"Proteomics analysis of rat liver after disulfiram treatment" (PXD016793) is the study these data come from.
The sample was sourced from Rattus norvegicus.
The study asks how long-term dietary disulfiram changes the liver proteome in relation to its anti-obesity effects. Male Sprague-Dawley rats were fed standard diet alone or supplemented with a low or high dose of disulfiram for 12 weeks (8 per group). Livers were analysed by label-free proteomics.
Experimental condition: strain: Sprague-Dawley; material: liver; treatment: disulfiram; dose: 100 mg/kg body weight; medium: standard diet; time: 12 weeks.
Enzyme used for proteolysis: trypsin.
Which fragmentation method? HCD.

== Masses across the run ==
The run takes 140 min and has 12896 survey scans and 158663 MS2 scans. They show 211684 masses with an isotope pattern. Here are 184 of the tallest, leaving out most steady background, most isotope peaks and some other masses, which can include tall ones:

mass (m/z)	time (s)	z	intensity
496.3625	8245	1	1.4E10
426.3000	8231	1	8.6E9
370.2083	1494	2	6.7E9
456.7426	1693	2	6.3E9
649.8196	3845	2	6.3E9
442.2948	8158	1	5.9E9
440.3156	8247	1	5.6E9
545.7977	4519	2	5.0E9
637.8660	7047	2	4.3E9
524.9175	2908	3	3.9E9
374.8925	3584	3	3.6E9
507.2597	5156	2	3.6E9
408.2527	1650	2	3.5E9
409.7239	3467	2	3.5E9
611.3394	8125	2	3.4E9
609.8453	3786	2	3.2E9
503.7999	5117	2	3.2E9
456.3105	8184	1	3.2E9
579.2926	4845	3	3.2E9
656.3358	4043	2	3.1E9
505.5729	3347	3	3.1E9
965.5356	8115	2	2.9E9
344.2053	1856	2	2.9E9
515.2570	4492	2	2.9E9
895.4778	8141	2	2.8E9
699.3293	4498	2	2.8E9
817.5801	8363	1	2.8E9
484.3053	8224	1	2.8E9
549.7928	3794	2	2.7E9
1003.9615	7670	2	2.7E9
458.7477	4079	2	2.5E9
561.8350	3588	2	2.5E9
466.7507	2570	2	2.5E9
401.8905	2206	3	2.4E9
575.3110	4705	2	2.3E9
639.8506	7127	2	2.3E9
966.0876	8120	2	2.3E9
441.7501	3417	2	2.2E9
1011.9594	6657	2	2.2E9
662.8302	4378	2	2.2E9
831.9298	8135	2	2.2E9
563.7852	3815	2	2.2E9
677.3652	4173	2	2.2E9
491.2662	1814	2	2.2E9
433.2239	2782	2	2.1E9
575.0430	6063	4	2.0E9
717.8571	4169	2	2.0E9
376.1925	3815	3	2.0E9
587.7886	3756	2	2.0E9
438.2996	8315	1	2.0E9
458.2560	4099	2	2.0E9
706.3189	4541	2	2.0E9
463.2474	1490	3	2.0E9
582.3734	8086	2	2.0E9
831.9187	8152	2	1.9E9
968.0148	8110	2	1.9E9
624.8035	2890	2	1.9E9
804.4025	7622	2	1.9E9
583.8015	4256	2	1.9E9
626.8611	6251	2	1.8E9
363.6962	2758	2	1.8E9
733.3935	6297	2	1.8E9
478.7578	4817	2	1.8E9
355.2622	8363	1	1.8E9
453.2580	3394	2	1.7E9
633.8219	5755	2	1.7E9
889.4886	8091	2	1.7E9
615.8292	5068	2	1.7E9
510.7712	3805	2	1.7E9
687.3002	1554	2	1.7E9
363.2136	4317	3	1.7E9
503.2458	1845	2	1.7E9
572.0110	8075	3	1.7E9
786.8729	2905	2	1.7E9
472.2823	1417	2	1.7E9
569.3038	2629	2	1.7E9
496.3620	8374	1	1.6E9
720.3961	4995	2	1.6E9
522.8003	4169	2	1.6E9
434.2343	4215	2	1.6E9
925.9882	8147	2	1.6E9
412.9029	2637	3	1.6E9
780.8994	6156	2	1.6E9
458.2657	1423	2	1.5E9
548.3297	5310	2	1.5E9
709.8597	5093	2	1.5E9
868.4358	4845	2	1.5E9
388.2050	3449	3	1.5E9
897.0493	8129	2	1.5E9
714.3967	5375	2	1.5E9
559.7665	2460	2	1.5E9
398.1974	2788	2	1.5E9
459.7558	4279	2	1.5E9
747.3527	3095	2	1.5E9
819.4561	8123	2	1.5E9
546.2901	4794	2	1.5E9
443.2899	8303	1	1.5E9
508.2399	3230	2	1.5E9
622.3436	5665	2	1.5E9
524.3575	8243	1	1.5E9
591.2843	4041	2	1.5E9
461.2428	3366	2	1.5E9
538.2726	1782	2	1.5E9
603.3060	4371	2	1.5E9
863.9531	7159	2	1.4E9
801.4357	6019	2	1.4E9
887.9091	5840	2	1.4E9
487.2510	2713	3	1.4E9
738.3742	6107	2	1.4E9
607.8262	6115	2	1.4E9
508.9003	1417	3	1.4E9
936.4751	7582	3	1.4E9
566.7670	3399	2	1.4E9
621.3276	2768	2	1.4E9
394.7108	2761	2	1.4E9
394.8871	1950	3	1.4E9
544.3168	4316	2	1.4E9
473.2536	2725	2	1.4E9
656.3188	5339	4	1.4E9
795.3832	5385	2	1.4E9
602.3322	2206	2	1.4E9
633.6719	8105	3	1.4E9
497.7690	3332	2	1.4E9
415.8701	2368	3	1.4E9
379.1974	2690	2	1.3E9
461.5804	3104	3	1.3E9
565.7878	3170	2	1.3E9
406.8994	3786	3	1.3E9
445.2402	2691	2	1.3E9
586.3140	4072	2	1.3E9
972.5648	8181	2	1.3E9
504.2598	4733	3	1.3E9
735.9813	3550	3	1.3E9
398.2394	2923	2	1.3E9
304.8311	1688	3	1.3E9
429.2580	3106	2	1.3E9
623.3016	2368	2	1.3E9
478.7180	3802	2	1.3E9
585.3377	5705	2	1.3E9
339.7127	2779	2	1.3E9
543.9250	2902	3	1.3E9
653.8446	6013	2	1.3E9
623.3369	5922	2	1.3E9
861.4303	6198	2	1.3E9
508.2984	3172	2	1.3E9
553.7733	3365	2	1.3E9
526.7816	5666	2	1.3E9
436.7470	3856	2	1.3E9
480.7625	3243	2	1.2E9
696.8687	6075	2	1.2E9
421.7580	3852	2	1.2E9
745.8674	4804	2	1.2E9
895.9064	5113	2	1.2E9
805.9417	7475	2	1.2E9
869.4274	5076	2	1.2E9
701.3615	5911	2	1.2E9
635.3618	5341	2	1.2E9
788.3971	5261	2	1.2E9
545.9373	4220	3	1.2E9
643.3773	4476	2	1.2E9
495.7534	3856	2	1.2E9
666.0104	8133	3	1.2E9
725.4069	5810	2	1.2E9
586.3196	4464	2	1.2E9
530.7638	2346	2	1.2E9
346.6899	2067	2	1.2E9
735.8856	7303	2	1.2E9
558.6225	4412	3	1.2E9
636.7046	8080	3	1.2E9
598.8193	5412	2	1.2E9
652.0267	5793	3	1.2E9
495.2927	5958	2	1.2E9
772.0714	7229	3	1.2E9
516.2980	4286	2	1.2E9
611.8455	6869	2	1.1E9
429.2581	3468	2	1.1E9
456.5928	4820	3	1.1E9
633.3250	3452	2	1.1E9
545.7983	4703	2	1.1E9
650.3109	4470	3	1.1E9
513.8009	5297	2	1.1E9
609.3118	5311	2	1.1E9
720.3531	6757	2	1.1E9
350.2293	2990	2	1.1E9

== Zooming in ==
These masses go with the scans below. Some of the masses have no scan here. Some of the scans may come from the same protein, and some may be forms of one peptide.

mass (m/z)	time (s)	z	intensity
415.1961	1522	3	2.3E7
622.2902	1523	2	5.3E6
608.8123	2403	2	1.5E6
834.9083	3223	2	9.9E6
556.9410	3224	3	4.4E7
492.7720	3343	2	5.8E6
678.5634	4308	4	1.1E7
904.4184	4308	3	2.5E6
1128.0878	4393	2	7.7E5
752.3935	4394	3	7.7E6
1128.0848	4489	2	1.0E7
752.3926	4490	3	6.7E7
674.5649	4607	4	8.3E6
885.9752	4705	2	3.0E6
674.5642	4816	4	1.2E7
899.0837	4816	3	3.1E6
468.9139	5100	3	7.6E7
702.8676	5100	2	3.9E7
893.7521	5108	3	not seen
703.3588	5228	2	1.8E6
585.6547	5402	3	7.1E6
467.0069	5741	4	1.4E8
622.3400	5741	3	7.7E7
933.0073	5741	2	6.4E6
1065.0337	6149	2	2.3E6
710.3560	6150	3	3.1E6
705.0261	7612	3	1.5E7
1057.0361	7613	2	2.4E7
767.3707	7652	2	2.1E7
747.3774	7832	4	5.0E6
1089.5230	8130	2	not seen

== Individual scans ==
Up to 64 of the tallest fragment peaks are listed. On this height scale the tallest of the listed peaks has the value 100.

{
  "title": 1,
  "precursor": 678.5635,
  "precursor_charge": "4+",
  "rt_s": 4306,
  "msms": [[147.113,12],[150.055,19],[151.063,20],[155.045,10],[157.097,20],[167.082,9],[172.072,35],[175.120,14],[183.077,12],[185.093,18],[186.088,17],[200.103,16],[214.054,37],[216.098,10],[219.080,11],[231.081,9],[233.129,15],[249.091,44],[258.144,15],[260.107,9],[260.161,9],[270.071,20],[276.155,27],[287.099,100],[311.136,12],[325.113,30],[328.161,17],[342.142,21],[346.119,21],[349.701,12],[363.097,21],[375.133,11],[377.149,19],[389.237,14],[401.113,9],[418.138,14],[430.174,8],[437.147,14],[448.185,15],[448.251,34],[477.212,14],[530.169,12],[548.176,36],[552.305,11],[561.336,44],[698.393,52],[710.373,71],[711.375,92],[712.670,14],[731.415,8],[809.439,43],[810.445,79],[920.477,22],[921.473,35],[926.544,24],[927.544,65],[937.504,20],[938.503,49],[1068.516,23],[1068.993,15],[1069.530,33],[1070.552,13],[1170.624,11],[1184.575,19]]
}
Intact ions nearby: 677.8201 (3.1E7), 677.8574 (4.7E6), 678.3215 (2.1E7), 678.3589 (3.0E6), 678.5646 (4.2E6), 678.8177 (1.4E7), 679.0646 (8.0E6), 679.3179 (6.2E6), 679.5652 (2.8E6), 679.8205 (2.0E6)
Peak assignments: 175.120 y1 +R; 448.251 y4 +SVS; 561.336 y5 +L; 698.393 y6 +H; 349.701 y6^2+; 712.670 y18^3+; 249.091 b2 +TM(+15.99); 377.149 b3 +Q; 448.185 b4 +A; 185.093 b2-64; 231.081 b2-18; 430.174 b4-18
Potential peptides: {"TM(+15.99)QAQPYSTM(+15.99)HNSNNYLHLSVSR": "90%"}

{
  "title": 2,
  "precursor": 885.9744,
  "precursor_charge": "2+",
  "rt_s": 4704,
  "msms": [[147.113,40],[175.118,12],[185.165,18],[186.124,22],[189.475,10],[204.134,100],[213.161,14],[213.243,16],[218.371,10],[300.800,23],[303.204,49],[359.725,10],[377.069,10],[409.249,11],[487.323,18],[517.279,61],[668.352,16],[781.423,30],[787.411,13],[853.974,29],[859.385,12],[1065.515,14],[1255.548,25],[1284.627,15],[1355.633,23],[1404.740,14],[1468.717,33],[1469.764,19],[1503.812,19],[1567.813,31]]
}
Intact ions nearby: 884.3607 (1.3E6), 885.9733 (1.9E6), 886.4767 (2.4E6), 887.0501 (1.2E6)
Peak assignments: 147.113 y1 +K; 204.134 y2 +G; 303.204 y3 +V; 487.323 y5 +AL; 213.161 b2 +VL; 787.411 b7; 1284.627 b12; 1567.813 b15 +ALV; 186.124 y2-18; 1404.740 b14-64; 1503.812 b15-64; 185.165 a2; 853.974 precursor-64^2+
Potential peptides: {"VLM(+15.99)DGVRPSSPEALVGK": "90%"}

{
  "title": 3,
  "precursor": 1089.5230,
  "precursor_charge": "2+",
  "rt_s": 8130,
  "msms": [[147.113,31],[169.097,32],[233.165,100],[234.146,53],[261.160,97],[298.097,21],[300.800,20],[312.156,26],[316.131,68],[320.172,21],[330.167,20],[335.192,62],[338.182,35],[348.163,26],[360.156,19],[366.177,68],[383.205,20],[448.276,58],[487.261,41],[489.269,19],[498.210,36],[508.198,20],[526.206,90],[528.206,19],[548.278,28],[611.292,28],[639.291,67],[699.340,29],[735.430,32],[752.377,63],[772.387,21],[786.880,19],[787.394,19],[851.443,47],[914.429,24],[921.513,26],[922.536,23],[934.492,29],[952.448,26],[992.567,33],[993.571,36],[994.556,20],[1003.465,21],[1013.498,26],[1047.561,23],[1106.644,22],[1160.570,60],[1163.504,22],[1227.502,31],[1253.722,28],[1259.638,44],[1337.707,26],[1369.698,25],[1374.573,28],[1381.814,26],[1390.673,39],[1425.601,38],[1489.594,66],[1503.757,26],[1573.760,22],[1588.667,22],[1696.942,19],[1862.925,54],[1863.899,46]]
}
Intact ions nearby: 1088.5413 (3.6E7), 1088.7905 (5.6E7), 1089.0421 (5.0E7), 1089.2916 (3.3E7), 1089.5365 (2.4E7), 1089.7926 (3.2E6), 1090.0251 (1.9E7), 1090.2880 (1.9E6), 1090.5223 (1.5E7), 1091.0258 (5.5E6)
Peak assignments: 487.261 y5; 699.340 y7 +PD; 914.429 y9 +TN; 1013.498 y10 +V; 1160.570 y11 +F; 1259.638 y12 +V; 1390.673 y13 +M; 1503.757 y14 +L; 752.377 y14^2+; 169.097 b2 +PA; 316.131 b3 +M(+15.99); 360.156 int. PFD
Potential peptides: {"PAM(+15.99)PFDLMVFVTNPDGSPAR": "98%"}

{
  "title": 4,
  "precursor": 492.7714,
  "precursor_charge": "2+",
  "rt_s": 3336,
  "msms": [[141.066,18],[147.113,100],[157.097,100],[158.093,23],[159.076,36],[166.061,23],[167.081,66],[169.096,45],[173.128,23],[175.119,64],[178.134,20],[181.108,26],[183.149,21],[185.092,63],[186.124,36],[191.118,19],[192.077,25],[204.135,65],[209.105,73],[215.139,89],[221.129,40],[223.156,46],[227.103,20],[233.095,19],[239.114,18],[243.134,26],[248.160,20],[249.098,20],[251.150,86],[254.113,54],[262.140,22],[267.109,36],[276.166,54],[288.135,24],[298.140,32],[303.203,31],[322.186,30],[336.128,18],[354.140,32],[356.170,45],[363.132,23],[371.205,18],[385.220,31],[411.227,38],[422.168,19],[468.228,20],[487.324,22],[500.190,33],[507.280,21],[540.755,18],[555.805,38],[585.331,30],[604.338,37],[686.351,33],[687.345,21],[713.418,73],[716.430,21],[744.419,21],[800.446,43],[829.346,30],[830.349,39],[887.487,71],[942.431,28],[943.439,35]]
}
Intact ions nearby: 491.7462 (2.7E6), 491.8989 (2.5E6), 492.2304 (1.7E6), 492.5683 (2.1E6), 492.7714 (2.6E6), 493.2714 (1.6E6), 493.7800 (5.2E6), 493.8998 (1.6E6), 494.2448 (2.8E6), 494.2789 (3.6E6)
Against scan 2, the neutral mass is about 786.41 Da lighter. Shared peaks include that scan's y1, y2, y3 and y5.
Peak assignments: 147.113 y1 +K; 204.135 y2 +G; 303.203 y3 +V; 487.324 y5 +AL; 713.418 y7 +PE; 800.446 y8 +S; 887.487 y9 +S; 185.092 b2 +PS; 186.124 y2-18; 167.081 b2-18; 254.113 b3-18; 157.097 a2; 298.140 int. PEA; 411.227 int. PEAL
Potential peptides: {"PSSPEALVGK": "99%"}

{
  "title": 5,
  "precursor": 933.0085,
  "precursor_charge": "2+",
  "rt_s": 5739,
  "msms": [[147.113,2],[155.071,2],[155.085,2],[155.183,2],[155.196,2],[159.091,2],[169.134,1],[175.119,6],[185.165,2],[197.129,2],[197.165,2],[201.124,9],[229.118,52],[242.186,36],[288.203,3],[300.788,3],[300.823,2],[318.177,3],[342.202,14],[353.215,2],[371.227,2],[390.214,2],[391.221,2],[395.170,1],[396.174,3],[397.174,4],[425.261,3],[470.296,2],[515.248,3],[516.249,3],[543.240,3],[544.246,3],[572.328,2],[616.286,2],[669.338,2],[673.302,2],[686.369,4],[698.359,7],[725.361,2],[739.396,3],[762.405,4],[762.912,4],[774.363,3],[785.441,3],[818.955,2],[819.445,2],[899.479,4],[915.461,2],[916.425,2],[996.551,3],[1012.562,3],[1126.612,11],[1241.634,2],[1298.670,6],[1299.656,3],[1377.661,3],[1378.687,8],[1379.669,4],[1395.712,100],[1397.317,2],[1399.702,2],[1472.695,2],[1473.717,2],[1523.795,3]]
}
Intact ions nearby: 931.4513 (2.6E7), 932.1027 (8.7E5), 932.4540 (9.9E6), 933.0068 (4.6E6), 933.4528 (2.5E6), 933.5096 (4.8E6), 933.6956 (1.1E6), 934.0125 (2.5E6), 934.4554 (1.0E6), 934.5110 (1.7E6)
Peak assignments: 175.119 y1 +R; 288.203 y2 +L; 425.261 y3 +H; 572.328 y4 +F; 686.369 y5 +N; 785.441 y6 +V; 899.479 y7 +N; 1012.562 y8 +L; 1126.612 y9 +N; 1241.634 y10 +D; 1298.670 y11 +G; 1395.712 y12 +P; 698.359 y12^2+; 1523.795 y13 +K; 762.405 y13^2+; 818.955 y14^2+ +L; 229.118 b2 +VE; 342.202 b3 +L; 470.296 b4 +K; 739.396 b7 +PGD; 669.338 y5-17; 1378.687 y12-17; 201.124 a2; 242.186 int. LK; 353.215 int. ELK-18; 371.227 int. ELK; 762.912 y13^2+ isotope
Potential peptides: {"VELKPGDNLNVNFHLR": "99%"}

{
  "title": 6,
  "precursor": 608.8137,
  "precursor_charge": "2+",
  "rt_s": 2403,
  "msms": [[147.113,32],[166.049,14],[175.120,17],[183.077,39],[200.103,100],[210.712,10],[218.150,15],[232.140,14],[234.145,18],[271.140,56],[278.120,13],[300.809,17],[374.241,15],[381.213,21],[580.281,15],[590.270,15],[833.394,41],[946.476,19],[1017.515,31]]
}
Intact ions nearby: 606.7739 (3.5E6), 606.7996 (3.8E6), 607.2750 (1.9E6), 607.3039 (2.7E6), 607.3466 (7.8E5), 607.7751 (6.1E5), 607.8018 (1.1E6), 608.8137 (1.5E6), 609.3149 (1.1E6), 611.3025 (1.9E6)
Peak assignments: 147.113 y1 +K; 218.150 y2 +A; 374.241 y4 +GV; 833.394 y8; 946.476 y9 +L; 1017.515 y10 +A; 200.103 b2 +AQ; 271.140 b3 +A; 183.077 b2-17
Potential peptides: {"AQALTQDDGVAK": "99%"}

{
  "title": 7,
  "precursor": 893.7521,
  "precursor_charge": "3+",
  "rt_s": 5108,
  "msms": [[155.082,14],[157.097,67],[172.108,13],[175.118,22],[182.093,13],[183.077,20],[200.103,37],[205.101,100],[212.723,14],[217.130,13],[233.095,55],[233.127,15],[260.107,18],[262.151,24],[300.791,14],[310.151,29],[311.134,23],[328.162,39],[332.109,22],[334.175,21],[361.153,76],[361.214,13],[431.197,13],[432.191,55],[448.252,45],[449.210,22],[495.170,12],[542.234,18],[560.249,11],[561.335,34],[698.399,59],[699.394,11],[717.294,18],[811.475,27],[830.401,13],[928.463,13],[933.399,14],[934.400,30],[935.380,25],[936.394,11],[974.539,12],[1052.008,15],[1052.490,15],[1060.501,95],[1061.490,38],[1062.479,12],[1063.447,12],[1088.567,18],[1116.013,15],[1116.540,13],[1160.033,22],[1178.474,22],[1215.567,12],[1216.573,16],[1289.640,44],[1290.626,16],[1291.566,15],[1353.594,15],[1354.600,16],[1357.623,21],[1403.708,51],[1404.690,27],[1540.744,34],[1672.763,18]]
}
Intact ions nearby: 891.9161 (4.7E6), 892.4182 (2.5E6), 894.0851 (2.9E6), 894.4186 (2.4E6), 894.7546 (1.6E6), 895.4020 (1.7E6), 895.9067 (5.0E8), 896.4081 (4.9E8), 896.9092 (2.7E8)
Relative to scan 1, the neutral mass is about 31.99 Da lighter. The peaks in common include that scan's y1, y4, y5 and y6.
Peak assignments: 175.118 y1 +R; 262.151 y2 +S; 361.214 y3 +V; 448.252 y4 +S; 561.335 y5 +L; 698.399 y6 +H; 811.475 y7 +L; 974.539 y8 +Y; 1088.567 y9 +N; 1289.640 y11 +SN; 1403.708 y12 +N; 1540.744 y13 +H; 1060.501 y18^2+; 233.095 b2 +TM; 361.153 b3 +Q; 432.191 b4 +A; 560.249 b5 +Q; 1160.033 b20^2+; 172.108 y3-18^2+; 1116.013 y19-17^2+; 1215.567 y21-17^2+; 542.234 b5-18; 205.101 a2; 200.103 int. QA; 260.107 int. MQ; 328.162 int. QAQ
Potential peptides: {"TMQAQPYSTMHNSNNYLHLSVSR": "99%"}

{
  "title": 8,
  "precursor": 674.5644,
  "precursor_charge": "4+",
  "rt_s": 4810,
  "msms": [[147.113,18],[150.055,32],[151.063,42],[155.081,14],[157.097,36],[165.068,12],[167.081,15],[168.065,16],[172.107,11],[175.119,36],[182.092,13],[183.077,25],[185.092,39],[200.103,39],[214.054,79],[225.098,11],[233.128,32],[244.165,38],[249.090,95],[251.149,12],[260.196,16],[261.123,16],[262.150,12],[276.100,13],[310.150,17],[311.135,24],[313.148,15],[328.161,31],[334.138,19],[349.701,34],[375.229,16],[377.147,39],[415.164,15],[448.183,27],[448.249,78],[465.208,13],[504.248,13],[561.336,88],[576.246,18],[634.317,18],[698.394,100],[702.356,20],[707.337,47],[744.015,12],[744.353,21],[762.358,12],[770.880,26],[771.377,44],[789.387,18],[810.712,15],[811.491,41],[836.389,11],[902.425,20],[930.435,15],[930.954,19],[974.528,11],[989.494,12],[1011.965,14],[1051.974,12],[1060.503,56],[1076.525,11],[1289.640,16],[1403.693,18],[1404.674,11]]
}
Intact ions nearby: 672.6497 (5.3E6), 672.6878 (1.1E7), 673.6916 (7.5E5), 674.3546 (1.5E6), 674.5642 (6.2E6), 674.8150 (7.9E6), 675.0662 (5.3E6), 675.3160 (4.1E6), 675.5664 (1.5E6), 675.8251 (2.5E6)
Against scan 1, this peptide measures about 16.00 Da lighter. Recurring here: that scan's b2, b3, b4, y1, y4, y5, y6 and y6^2+. Shifted by that mass, divided by the ion's charge: scan 1's y18^3+ to 707.337.
Peak assignments: 175.119 y1 +R; 262.150 y2 +S; 448.249 y4 +SV; 561.336 y5 +L; 698.394 y6 +H; 349.701 y6^2+; 811.491 y7 +L; 974.528 y8 +Y; 1289.640 y11 +SNN; 1403.693 y12 +N; 702.356 y12^2+; 770.880 y13^2+ +H; 836.389 y14^2+ +M; 930.435 y16^2+ +ST; 1011.965 y17^2+ +Y; 1060.503 y18^2+ +P; 707.337 y18^3+; 249.090 b2 +TM(+15.99); 377.147 b3 +Q; 448.183 b4 +A; 576.246 b5 +Q; 172.107 y3-18^2+; 762.358 y13-17^2+; 1051.974 y18-17^2+; 185.092 b2-64; 313.148 b3-64; 200.103 int. QA; 233.128 int. PY-28; 251.149 int. LH; 261.123 int. PY; 276.100 int. M(+15.99)Q; 328.161 int. QAQ; 771.377 y13^2+ isotope
Potential peptides: {"TM(+15.99)QAQPYSTMHNSNNYLHLSVSR": "99%"}

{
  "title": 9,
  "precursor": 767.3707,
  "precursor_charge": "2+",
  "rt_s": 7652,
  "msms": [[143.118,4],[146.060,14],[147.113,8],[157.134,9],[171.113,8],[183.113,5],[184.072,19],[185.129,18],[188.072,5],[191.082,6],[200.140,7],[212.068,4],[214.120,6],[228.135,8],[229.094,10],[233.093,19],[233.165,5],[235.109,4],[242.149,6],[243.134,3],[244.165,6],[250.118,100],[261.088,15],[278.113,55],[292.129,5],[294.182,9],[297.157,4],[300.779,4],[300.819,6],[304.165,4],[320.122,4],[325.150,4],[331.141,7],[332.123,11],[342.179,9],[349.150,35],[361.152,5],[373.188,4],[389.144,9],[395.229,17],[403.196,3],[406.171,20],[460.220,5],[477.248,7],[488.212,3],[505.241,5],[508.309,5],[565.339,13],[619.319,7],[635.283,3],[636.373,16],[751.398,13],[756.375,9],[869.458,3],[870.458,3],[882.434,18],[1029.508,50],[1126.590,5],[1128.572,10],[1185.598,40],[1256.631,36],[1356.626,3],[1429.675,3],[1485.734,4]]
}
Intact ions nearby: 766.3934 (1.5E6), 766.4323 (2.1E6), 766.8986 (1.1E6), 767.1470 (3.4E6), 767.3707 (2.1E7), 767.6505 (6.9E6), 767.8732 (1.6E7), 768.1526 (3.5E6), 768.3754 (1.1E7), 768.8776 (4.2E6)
Peak assignments: 147.113 y1 +K; 294.182 y2 +F; 395.229 y3 +T; 508.309 y4 +L; 565.339 y5 +G; 636.373 y6 +A; 751.398 y7 +D; 882.434 y8 +M; 1029.508 y9 +F; 1128.572 y10 +V; 1185.598 y11 +G; 1256.631 y12 +A; 278.113 b2 +NY; 349.150 b3 +A; 406.171 b4 +G; 505.241 b5 +V; 261.088 b2-17; 331.141 b3-18; 332.123 b3-17; 389.144 b4-17; 488.212 b5-17; 635.283 b6-17; 250.118 a2; 477.248 a5; 143.118 int. GL-28; 171.113 int. GL; 228.135 int. AGV; 235.109 int. YA; 242.149 int. AGL; 292.129 int. YAG; 304.165 int. GVF
Potential peptides: {"NYAGVFMDAGLTFK": "99%"}

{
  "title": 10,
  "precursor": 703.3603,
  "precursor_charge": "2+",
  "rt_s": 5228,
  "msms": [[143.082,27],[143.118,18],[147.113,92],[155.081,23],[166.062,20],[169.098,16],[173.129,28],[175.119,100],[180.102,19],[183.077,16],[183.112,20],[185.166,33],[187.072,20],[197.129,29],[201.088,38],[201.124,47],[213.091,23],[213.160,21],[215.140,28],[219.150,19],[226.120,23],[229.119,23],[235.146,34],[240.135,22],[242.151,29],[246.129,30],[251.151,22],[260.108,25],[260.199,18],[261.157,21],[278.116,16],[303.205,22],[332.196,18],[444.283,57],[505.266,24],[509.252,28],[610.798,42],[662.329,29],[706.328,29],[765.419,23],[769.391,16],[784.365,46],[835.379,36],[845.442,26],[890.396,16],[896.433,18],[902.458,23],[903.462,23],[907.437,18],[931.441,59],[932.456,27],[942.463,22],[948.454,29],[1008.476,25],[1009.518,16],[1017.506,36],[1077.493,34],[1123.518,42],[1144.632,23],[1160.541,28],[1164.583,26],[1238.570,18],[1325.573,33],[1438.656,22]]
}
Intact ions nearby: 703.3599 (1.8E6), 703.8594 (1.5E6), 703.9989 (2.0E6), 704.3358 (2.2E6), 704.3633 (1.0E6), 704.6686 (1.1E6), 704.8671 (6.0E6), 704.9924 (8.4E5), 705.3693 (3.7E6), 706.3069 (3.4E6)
Peak assignments: 147.113 y1 +K; 303.205 y3 +GV; 505.266 y5 +SD; 765.419 y7 +FI; 902.458 y8 +H; 1017.506 y9 +N(+0.98); 509.252 y9^2+; 1164.583 y10 +F; 143.082 b2 +AA; 242.151 b3 +V; 1160.541 b11; 903.462 y8 isotope
Potential peptides: {"AAVFN(+0.98)HFISDGVK": "50%"}

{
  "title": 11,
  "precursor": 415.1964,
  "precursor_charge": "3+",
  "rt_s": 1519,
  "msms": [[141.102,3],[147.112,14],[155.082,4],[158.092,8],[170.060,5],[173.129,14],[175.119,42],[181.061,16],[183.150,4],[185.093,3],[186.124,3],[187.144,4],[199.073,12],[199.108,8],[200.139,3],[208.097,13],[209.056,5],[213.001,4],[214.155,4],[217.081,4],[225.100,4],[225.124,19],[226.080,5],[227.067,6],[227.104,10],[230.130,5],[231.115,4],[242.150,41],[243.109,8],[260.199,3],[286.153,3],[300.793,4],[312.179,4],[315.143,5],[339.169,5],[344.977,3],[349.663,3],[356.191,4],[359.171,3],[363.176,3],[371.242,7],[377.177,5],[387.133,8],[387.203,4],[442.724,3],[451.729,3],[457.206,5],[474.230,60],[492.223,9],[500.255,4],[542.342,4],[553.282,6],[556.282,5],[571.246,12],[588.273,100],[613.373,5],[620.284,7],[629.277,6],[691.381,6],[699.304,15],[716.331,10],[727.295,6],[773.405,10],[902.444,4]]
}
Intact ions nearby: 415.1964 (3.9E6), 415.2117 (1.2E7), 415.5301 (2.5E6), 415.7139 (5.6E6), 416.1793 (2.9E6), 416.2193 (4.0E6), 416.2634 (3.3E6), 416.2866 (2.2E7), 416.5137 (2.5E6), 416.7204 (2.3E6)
Peak assignments: 175.119 y1 +R; 542.342 y5; 613.373 y6 +A; 773.405 y7 +C(+57.02); 387.203 y7^2+; 902.444 y8 +E; 451.729 y8^2+; 500.255 y9^2+ +P; 158.092 y1-17; 442.724 y8-18^2+; 227.067 b2-18; 217.081 a2
Potential peptides: {"EDPEC(+57.02)AKPAAR": "99%"}

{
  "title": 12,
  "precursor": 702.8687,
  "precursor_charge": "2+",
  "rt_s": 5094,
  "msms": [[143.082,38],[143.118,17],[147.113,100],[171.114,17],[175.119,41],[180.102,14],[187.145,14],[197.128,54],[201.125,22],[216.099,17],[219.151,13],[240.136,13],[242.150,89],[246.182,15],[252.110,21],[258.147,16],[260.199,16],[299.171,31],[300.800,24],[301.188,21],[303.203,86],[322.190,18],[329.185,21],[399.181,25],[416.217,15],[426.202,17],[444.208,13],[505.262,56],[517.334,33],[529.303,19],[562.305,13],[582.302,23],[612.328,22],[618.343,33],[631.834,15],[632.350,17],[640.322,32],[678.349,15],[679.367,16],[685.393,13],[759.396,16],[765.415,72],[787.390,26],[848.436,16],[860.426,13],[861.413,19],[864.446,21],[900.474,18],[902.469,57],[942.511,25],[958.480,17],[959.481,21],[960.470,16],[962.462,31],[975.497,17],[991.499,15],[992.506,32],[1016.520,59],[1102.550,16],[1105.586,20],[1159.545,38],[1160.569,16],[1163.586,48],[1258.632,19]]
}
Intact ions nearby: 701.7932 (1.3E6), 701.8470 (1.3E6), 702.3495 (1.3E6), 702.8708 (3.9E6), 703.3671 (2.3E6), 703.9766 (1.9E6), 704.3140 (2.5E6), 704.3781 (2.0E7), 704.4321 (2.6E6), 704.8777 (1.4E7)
Peak assignments: 147.113 y1 +K; 246.182 y2 +V; 303.203 y3 +G; 505.262 y5 +SD; 618.343 y6 +I; 765.415 y7 +F; 902.469 y8 +H; 1016.520 y9 +N; 1163.586 y10 +F; 582.302 y10^2+; 631.834 y11^2+ +V; 143.082 b2 +AA; 242.150 b3 +V; 640.322 b6 +FNH; 787.390 b7 +F; 900.474 b8 +I; 1159.545 b11 +SDG; 1258.632 b12 +V; 612.328 a6; 759.396 a7; 143.118 int. AV-28; 171.114 int. AV; 201.125 int. IS; 252.110 int. NH; 399.181 int. FNH
Potential peptides: {"AAVFNHFISDGVK": "99%"}

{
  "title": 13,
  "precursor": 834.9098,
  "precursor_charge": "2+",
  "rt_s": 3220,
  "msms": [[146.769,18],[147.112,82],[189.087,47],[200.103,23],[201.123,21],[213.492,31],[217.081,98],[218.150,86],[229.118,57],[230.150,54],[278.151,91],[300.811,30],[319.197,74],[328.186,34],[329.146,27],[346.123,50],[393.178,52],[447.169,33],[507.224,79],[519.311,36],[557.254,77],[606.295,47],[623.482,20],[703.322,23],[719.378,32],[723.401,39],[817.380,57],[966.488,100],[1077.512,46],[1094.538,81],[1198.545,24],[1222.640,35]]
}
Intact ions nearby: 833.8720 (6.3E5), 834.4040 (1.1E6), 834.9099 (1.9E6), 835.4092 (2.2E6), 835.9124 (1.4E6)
Peak assignments: 147.112 y1 +K; 218.150 y2 +A; 319.197 y3 +T; 519.311 y5 +SL; 723.401 y7 +GF; 966.488 y9 +NE; 1094.538 y10 +Q; 1222.640 y11 +K; 217.081 b2 +SE; 346.123 b3 +E; 447.169 b4 +T; 703.322 b6 +KQ; 201.123 y2-17; 1077.512 y10-17; 557.254 b5-18; 189.087 a2; 230.150 int. TK
Potential peptides: {"SEETKQNEGFSLTAK": "99%"}

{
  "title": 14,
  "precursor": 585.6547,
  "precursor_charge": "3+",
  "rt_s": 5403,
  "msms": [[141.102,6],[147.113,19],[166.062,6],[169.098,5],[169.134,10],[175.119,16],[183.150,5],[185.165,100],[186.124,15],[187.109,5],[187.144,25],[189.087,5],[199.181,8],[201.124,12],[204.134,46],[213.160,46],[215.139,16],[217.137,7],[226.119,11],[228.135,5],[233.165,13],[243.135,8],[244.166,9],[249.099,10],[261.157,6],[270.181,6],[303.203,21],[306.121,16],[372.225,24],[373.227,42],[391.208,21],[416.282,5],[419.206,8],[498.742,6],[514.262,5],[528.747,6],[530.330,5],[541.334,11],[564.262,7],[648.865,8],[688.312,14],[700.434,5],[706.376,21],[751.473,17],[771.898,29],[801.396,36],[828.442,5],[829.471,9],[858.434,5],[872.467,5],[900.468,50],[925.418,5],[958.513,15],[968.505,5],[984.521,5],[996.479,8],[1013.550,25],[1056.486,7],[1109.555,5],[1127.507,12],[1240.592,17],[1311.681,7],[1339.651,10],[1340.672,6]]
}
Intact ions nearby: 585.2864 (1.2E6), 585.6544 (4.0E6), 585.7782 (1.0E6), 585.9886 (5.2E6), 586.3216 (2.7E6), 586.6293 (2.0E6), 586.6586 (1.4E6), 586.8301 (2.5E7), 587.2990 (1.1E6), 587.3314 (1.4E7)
Compared with scan 2, the neutral mass is about 15.99 Da lighter. Recurring here: that scan's b2, y1, y2 and y3.
Peak assignments: 147.113 y1 +K; 204.134 y2 +G; 303.203 y3 +V; 416.282 y4 +L; 244.166 y5^2+ +A; 984.521 y10; 648.865 y13^2+ +GVR; 706.376 y14^2+ +D; 771.898 y15^2+ +M; 828.442 y16^2+ +L; 213.160 b2 +VL; 1339.651 b13; 186.124 y2-18; 187.109 y2-17; 185.165 a2; 270.181 int. LVG
Potential peptides: {"VLMDGVRPSSPEALVGK": "99%"}

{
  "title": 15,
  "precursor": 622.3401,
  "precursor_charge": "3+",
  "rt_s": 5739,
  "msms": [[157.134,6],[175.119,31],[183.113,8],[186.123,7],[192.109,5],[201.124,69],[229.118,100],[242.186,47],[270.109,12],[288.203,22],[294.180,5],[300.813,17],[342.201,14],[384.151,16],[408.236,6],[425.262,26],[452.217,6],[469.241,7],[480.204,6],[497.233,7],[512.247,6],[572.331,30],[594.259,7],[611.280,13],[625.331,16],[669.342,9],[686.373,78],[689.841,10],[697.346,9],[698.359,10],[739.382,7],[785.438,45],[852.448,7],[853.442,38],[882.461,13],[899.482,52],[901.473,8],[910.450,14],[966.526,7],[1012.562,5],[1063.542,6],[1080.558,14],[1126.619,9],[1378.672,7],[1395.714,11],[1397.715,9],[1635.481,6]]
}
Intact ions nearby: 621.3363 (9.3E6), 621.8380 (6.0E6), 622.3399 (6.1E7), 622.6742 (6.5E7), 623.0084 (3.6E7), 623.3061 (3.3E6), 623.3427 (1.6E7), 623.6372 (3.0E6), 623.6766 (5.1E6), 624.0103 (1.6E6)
Same neutral mass as scan 5, in a different charge state and at about the same time. Recurring here: that scan's y4, y5, y6, y7, y8, y9, y12 and y12^2+.
Peak assignments: 175.119 y1 +R; 288.203 y2 +L; 425.262 y3 +H; 572.331 y4 +F; 686.373 y5 +N; 785.438 y6 +V; 899.482 y7 +N; 1012.562 y8 +L; 1126.619 y9 +N; 1395.714 y12 +PGD; 698.359 y12^2+; 229.118 b2 +VE; 342.201 b3 +L; 853.442 b8; 966.526 b9 +L; 1080.558 b10 +N; 408.236 y3-17; 669.342 y5-17; 882.461 y7-17; 1378.672 y12-17; 689.841 y12-17^2+; 1063.542 b10-17; 201.124 a2; 242.186 int. LK; 270.109 int. PGD; 384.151 int. PGDN; 497.233 int. PGDNL; 611.280 int. PGDNLN
Potential peptides: {"VELKPGDNLNVNFHLR": "99%"}

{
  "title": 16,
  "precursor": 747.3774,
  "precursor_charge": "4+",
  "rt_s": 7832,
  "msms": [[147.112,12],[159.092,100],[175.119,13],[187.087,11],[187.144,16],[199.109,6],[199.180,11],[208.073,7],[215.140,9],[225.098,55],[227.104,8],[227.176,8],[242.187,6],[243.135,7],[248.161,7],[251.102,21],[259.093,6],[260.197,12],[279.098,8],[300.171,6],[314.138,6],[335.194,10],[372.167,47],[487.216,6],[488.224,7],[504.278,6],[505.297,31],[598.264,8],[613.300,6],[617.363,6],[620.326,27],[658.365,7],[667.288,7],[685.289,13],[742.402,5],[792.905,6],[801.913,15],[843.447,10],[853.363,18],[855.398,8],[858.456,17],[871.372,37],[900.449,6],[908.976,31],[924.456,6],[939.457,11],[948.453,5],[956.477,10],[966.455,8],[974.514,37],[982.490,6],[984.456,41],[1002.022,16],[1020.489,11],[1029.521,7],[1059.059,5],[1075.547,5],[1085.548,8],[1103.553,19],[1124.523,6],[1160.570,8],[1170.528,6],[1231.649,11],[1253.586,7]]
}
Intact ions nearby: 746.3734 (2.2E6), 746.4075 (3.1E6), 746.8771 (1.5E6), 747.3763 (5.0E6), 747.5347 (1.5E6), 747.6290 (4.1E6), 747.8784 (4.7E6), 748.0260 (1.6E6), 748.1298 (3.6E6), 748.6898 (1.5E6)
Peak assignments: 147.112 y1 +K; 248.161 y2 +T; 335.194 y3 +S; 505.297 y5 +GI; 620.326 y6 +N(+0.98); 974.514 y9 +PEK; 1103.553 y10 +E; 1231.649 y11 +K; 801.913 y14^2+ +EEL; 858.456 y15^2+ +I; 908.976 y16^2+ +T; 1002.022 y17^2+ +W; 225.098 b2 +SH; 372.167 b3 +F; 598.264 b5 +PE; 685.289 b6 +S; 871.372 b7 +W; 984.456 b8 +L; 1170.528 b9 +W; 159.092 y3-18^2+; 1085.548 y10-18; 792.905 y14-18^2+; 667.288 b6-18; 853.363 b7-18; 966.455 b8-18; 1253.586 b10-18; 187.144 int. TI-28; 199.109 int. PE-28; 215.140 int. TI; 227.104 int. PE; 242.187 int. LK; 243.135 int. IE; 259.093 int. EE; 300.171 int. WL; 613.300 int. PESWL
Potential peptides: {"SHFPESWLWTIEELKEPEKN(+0.98)GISTK": "99%"}

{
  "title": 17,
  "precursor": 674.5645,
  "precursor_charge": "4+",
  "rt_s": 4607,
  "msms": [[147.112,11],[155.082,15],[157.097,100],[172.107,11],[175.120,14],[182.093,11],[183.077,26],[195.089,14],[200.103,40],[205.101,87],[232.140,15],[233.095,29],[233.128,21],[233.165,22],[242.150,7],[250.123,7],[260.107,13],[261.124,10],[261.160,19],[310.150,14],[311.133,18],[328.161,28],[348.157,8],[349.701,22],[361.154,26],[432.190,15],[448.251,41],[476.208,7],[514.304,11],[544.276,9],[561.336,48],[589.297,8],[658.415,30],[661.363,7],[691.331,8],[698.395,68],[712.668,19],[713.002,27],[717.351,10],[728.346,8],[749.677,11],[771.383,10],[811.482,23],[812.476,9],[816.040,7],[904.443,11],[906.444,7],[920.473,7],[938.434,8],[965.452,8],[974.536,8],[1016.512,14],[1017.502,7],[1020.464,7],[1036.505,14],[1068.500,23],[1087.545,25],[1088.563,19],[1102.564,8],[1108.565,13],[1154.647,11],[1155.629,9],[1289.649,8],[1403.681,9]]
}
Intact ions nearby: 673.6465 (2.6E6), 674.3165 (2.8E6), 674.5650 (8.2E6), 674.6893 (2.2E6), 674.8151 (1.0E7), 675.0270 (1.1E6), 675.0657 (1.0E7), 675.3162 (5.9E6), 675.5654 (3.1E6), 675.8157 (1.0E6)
Same precursor as scan 8, but 3 min earlier. A modification may sit on another residue here, which would move the fragments between the two sites. The peaks in common include that scan's y4, y5, y6, y6^2+, y7, y8, y11 and y12.
Peak assignments: 175.120 y1 +R; 448.251 y4 +SVS; 561.336 y5 +L; 698.395 y6 +H; 349.701 y6^2+; 811.482 y7 +L; 974.536 y8 +Y; 1289.649 y11 +SNN; 1403.681 y12 +N; 938.434 y16^2+; 1068.500 y18^2+ +PY; 712.668 y18^3+; 233.095 b2 +TM; 361.154 b3 +Q; 432.190 b4 +A; 172.107 y3-18^2+; 906.444 y16-64^2+; 1036.505 y18-64^2+; 205.101 a2; 200.103 int. QA; 233.128 int. PY-28; 260.107 int. MQ; 261.124 int. PY; 328.161 int. QAQ; 348.157 int. PYS; 713.002 y18^3+ isotope
Potential peptides: {"TMQAQPYSTM(+15.99)HNSNNYLHLSVSR": "99%"}

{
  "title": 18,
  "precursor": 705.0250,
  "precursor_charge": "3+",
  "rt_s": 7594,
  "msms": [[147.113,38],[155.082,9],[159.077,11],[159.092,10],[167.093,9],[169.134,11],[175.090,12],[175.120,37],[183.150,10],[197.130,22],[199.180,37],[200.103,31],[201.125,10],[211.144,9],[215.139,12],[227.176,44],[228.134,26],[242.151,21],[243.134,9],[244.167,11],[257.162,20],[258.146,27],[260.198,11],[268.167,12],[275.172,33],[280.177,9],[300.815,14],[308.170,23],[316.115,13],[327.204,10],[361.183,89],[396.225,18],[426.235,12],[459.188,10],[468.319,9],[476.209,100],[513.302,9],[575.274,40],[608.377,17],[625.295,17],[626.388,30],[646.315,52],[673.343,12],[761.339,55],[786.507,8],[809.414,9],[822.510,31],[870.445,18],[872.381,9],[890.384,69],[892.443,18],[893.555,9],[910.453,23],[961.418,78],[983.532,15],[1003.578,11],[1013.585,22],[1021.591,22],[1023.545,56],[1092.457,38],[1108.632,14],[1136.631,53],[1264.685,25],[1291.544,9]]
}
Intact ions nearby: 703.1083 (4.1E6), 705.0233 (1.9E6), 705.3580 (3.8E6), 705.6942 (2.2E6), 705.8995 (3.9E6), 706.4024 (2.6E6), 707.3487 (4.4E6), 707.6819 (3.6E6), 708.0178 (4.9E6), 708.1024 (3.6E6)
Peak assignments: 175.120 y1 +R; 361.183 y3 +GE; 476.209 y4 +D; 575.274 y5 +V; 646.315 y6 +A; 761.339 y7 +D; 890.384 y8 +E; 961.418 y9 +A; 1092.457 y10 +M; 1291.544 y12 +AQ; 227.176 b2 +IL; 468.319 b4 +LQ; 626.388 b6 +GT; 822.510 b8 +PV; 893.555 b9 +A; 1021.591 b10 +Q; 459.188 y4-17; 872.381 y8-18; 608.377 b6-18; 1003.578 b10-18; 199.180 a2; 159.077 int. GT; 169.134 int. PV-28; 197.130 int. PV; 200.103 int. AQ; 242.151 int. LQ; 268.167 int. PVA; 316.115 int. AED; 396.225 int. PVAQ
Potential peptides: {"ILLQGTPVAQMAEDAVDGER": "99%"}

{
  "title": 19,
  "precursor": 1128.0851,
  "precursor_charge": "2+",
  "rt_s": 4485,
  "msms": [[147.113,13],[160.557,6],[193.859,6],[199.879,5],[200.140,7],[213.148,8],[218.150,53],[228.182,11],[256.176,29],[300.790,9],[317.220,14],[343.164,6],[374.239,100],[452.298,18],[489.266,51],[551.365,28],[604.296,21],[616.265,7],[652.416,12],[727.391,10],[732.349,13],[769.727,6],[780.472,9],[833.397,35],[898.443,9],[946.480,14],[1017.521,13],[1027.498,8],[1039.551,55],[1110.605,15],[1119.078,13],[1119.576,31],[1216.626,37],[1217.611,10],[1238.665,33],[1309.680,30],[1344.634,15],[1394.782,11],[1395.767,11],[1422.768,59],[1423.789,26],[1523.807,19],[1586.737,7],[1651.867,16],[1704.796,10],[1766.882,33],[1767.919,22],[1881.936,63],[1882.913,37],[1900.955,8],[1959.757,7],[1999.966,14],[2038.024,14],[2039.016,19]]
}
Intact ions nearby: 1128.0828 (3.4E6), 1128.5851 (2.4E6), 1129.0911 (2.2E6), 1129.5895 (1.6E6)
Compared with scan 6, this peptide measures about 1038.54 Da heavier. Recurring here: scan 6's y1, y2, y4, y8, y9 and y10. Moved by the same mass: that scan's b2 to 1238.665 (b12 here), b3 to 1309.680 (b13 here).
Peak assignments: 147.113 y1 +K; 218.150 y2 +A; 317.220 y3 +V; 374.239 y4 +G; 489.266 y5 +D; 604.296 y6 +D; 732.349 y7 +Q; 833.397 y8 +T; 946.480 y9 +L; 1017.521 y10 +A; 1216.626 y12 +AQ; 1704.796 y17; 1999.966 y20 +PVV; 256.176 b2 +RV; 452.298 b4 +PV; 551.365 b5 +V; 652.416 b6 +T; 780.472 b7 +Q; 1039.551 b10 +GSD; 1110.605 b11 +A; 1238.665 b12 +Q; 1309.680 b13 +A; 1422.768 b14 +L; 1523.807 b15 +T; 1651.867 b16 +Q; 1766.882 b17 +D; 1881.936 b18 +D; 2038.024 b20 +GV; 200.140 y2-18; 1586.737 y16-17; 228.182 a2; 1394.782 a14; 1119.078 precursor-18^2+; 1119.576 precursor-17^2+; 2039.016 b20 isotope
Potential peptides: {"RVPVVTQGSDAQALTQDDGVAK": "99%"}

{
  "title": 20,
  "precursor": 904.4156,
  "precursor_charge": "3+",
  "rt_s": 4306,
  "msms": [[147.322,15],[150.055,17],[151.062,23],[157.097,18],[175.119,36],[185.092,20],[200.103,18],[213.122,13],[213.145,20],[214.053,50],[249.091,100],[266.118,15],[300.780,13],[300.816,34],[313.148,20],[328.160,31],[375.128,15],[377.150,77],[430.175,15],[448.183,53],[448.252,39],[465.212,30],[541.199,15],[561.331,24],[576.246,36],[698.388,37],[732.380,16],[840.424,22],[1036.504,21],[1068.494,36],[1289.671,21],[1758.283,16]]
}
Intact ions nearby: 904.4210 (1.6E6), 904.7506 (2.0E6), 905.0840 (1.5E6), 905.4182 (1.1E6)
Same neutral mass as scan 1, at another charge and at about the same time. Recurring here: that scan's b2, b3, b4, y1, y4, y5 and y6.
Peak assignments: 175.119 y1 +R; 448.252 y4 +SVS; 561.331 y5 +L; 698.388 y6 +H; 1289.671 y11; 1068.494 y18^2+; 249.091 b2 +TM(+15.99); 377.150 b3 +Q; 448.183 b4 +A; 576.246 b5 +Q; 1036.504 y18-64^2+; 185.092 b2-64; 313.148 b3-64; 430.175 b4-18; 200.103 int. QA; 328.160 int. QAQ
Potential peptides: {"TM(+15.99)QAQPYSTM(+15.99)HNSNNYLHLSVSR": "90%"}

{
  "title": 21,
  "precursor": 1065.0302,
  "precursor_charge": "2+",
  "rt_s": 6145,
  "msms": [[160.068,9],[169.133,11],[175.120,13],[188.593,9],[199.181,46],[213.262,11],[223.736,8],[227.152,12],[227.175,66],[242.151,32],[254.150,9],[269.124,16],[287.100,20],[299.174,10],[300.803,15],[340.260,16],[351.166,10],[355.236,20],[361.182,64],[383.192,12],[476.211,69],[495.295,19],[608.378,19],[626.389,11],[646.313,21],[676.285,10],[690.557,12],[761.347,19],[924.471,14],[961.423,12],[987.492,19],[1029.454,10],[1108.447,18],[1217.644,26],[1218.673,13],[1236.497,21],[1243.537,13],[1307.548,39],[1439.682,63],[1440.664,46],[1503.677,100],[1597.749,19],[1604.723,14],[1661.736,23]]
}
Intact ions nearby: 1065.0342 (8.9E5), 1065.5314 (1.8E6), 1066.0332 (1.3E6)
Relative to scan 18, the neutral mass is about 15.99 Da heavier. Shared peaks include that scan's b2, b6, y1, y3, y4, y6, y7 and y9. Moved by the same mass: that scan's y10 to 1108.447, y12 to 1307.548.
Peak assignments: 175.120 y1 +R; 361.182 y3 +GE; 476.211 y4 +D; 646.313 y6 +AV; 761.347 y7 +D; 961.423 y9 +AE; 1108.447 y10 +M(+15.99); 1236.497 y11 +Q; 1307.548 y12 +A; 1503.677 y14 +PV; 1604.723 y15 +T; 1661.736 y16 +G; 227.175 b2 +IL; 340.260 b3 +L; 626.389 b6 +QGT; 1439.682 y14-64; 1597.749 y16-64; 608.378 b6-18; 199.181 a2; 242.151 int. LQ; 299.174 int. LQG; 355.236 int. LLQ
Potential peptides: {"ILLQGTPVAQM(+15.99)AEDAVDGER": "99%"}

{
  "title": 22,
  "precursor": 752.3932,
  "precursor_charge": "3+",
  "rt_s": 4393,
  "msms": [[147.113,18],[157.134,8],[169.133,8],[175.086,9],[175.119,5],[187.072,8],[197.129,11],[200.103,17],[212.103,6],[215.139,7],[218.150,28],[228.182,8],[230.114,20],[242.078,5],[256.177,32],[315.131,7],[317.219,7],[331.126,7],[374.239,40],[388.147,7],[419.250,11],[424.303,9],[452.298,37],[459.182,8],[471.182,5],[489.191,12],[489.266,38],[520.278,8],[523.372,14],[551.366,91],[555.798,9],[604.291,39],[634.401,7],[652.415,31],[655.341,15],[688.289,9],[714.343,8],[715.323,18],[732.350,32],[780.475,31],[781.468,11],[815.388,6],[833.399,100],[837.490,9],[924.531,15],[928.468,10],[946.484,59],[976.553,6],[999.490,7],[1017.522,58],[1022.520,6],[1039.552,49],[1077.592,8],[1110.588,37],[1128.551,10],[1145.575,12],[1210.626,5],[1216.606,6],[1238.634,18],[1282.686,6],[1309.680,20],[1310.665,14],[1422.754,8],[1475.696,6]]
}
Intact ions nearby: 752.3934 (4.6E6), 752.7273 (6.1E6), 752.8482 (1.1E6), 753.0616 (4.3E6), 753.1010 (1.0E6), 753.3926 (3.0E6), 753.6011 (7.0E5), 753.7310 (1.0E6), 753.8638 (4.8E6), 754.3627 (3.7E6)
Same neutral mass as scan 19, in a different charge state, but 2 min earlier. Shared peaks include scan 19's y4, y5, y6, y7, y8, y9, y10 and y12.
Peak assignments: 147.113 y1 +K; 218.150 y2 +A; 317.219 y3 +V; 374.239 y4 +G; 489.266 y5 +D; 604.291 y6 +D; 732.350 y7 +Q; 833.399 y8 +T; 946.484 y9 +L; 1017.522 y10 +A; 1145.575 y11 +Q; 1216.606 y12 +A; 1475.696 y15 +GSD; 256.177 b2 +RV; 452.298 b4 +PV; 551.366 b5 +V; 652.415 b6 +T; 780.475 b7 +Q; 837.490 b8 +G; 419.250 b8^2+; 924.531 b9 +S; 1039.552 b10 +D; 520.278 b10^2+; 1110.588 b11 +A; 555.798 b11^2+; 1309.680 b13 +QA; 655.341 b13^2+; 1422.754 b14 +L; 714.343 y7-18; 715.323 y7-17; 815.388 y8-18; 928.468 y9-18; 1128.551 y11-17; 634.401 b6-18; 1022.520 b10-17; 228.182 a2; 424.303 a4; 523.372 a5; 169.133 int. VP-28; 187.072 int. DA; 197.129 int. VP; 200.103 int. AQ; 212.103 int. TQ-18; 215.139 int. LT; 230.114 int. TQ; 315.131 int. DAQ; 331.126 int. GSDA; 388.147 int. QGSD
Potential peptides: {"RVPVVTQGSDAQALTQDDGVAK": "99%"}

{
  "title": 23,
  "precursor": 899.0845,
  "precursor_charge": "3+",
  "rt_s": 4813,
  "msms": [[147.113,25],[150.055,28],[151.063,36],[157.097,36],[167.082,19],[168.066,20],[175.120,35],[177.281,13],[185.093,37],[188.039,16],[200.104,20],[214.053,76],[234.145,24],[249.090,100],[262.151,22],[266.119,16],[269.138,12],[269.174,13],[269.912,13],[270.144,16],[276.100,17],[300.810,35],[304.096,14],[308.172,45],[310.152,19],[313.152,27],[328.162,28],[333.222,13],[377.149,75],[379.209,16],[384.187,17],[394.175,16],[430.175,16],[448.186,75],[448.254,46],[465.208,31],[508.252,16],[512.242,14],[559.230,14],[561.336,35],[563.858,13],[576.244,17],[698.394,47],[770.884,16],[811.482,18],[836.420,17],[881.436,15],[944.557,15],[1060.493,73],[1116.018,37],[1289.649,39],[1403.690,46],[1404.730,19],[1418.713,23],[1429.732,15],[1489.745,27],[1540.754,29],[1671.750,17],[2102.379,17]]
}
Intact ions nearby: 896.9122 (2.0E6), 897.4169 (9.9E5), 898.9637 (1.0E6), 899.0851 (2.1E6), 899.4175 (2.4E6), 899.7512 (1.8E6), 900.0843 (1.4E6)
The same neutral mass as scan 17, at another charge, but 3 min later. A modification may sit on another residue here, which would move the fragments between the two sites. Recurring here: scan 17's y1, y4, y5, y6, y7, y11 and y12.
Peak assignments: 175.120 y1 +R; 262.151 y2 +S; 448.254 y4 +SV; 561.336 y5 +L; 698.394 y6 +H; 811.482 y7 +L; 1289.649 y11; 1403.690 y12 +N; 1540.754 y13 +H; 770.884 y13^2+; 836.420 y14^2+ +M; 1060.493 y18^2+; 249.090 b2 +TM(+15.99); 377.149 b3 +Q; 448.186 b4 +A; 576.244 b5 +Q; 1116.018 y19-17^2+; 185.093 b2-64; 313.152 b3-64; 384.187 b4-64; 430.175 b4-18; 200.104 int. QA; 276.100 int. M(+15.99)Q; 328.162 int. QAQ
Potential peptides: {"TM(+15.99)QAQPYSTMHNSNNYLHLSVSR": "99%"}

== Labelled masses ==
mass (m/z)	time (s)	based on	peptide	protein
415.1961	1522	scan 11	EDPEC(+57.02)AKPAAR	C3
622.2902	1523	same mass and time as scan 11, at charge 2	EDPEC(+57.02)AKPAAR	C3
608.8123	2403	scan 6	AQALTQDDGVAK	C3
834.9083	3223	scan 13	SEETKQNEGFSLTAK	C3
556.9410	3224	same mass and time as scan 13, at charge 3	SEETKQNEGFSLTAK	C3
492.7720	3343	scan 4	PSSPEALVGK	C3
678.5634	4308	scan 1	TM(+15.99)QAQPYSTM(+15.99)HNSNNYLHLSVSR	C3
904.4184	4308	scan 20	TM(+15.99)QAQPYSTM(+15.99)HNSNNYLHLSVSR	C3
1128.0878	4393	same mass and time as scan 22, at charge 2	RVPVVTQGSDAQALTQDDGVAK	C3
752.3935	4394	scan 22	RVPVVTQGSDAQALTQDDGVAK	C3
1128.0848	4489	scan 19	RVPVVTQGSDAQALTQDDGVAK	C3
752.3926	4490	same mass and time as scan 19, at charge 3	RVPVVTQGSDAQALTQDDGVAK	C3
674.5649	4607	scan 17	TMQAQPYSTM(+15.99)HNSNNYLHLSVSR	C3
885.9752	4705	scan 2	VLM(+15.99)DGVRPSSPEALVGK	C3
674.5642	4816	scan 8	TM(+15.99)QAQPYSTMHNSNNYLHLSVSR	C3
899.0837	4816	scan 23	TM(+15.99)QAQPYSTMHNSNNYLHLSVSR	C3
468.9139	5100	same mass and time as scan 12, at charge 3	AAVFNHFISDGVK	C3
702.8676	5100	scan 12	AAVFNHFISDGVK	C3
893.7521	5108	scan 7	TMQAQPYSTMHNSNNYLHLSVSR	C3
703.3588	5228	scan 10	AAVFN(+0.98)HFISDGVK (only a guess)	C3, if the peptide is right
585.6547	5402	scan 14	VLMDGVRPSSPEALVGK	C3
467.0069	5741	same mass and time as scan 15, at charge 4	VELKPGDNLNVNFHLR	C3
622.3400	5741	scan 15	VELKPGDNLNVNFHLR	C3
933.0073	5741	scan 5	VELKPGDNLNVNFHLR	C3
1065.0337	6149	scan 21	ILLQGTPVAQM(+15.99)AEDAVDGER	C3
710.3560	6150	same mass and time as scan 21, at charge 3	ILLQGTPVAQM(+15.99)AEDAVDGER	C3
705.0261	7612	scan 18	ILLQGTPVAQMAEDAVDGER	C3
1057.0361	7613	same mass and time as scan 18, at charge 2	ILLQGTPVAQMAEDAVDGER	C3
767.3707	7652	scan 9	NYAGVFMDAGLTFK	C3
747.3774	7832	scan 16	SHFPESWLWTIEELKEPEKN(+0.98)GISTK	C3
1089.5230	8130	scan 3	PAM(+15.99)PFDLMVFVTNPDGSPAR	C3

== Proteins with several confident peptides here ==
- Scans 1, 2, 3, 4, 5, 6, 7, 8, 9, 11, 12, 13, 14, 15, 16, 17, 18, 19, 20, 21, 22 and 23: 13 peptides of Complement C3 (C3, P01026). These scans cover residues 306-322, 366-407, 439-477, 633-646, 657-667, 765-789, 914-926, 980-999 and 1321-1335 of its 1663 residues. Scan 10 may belong here too.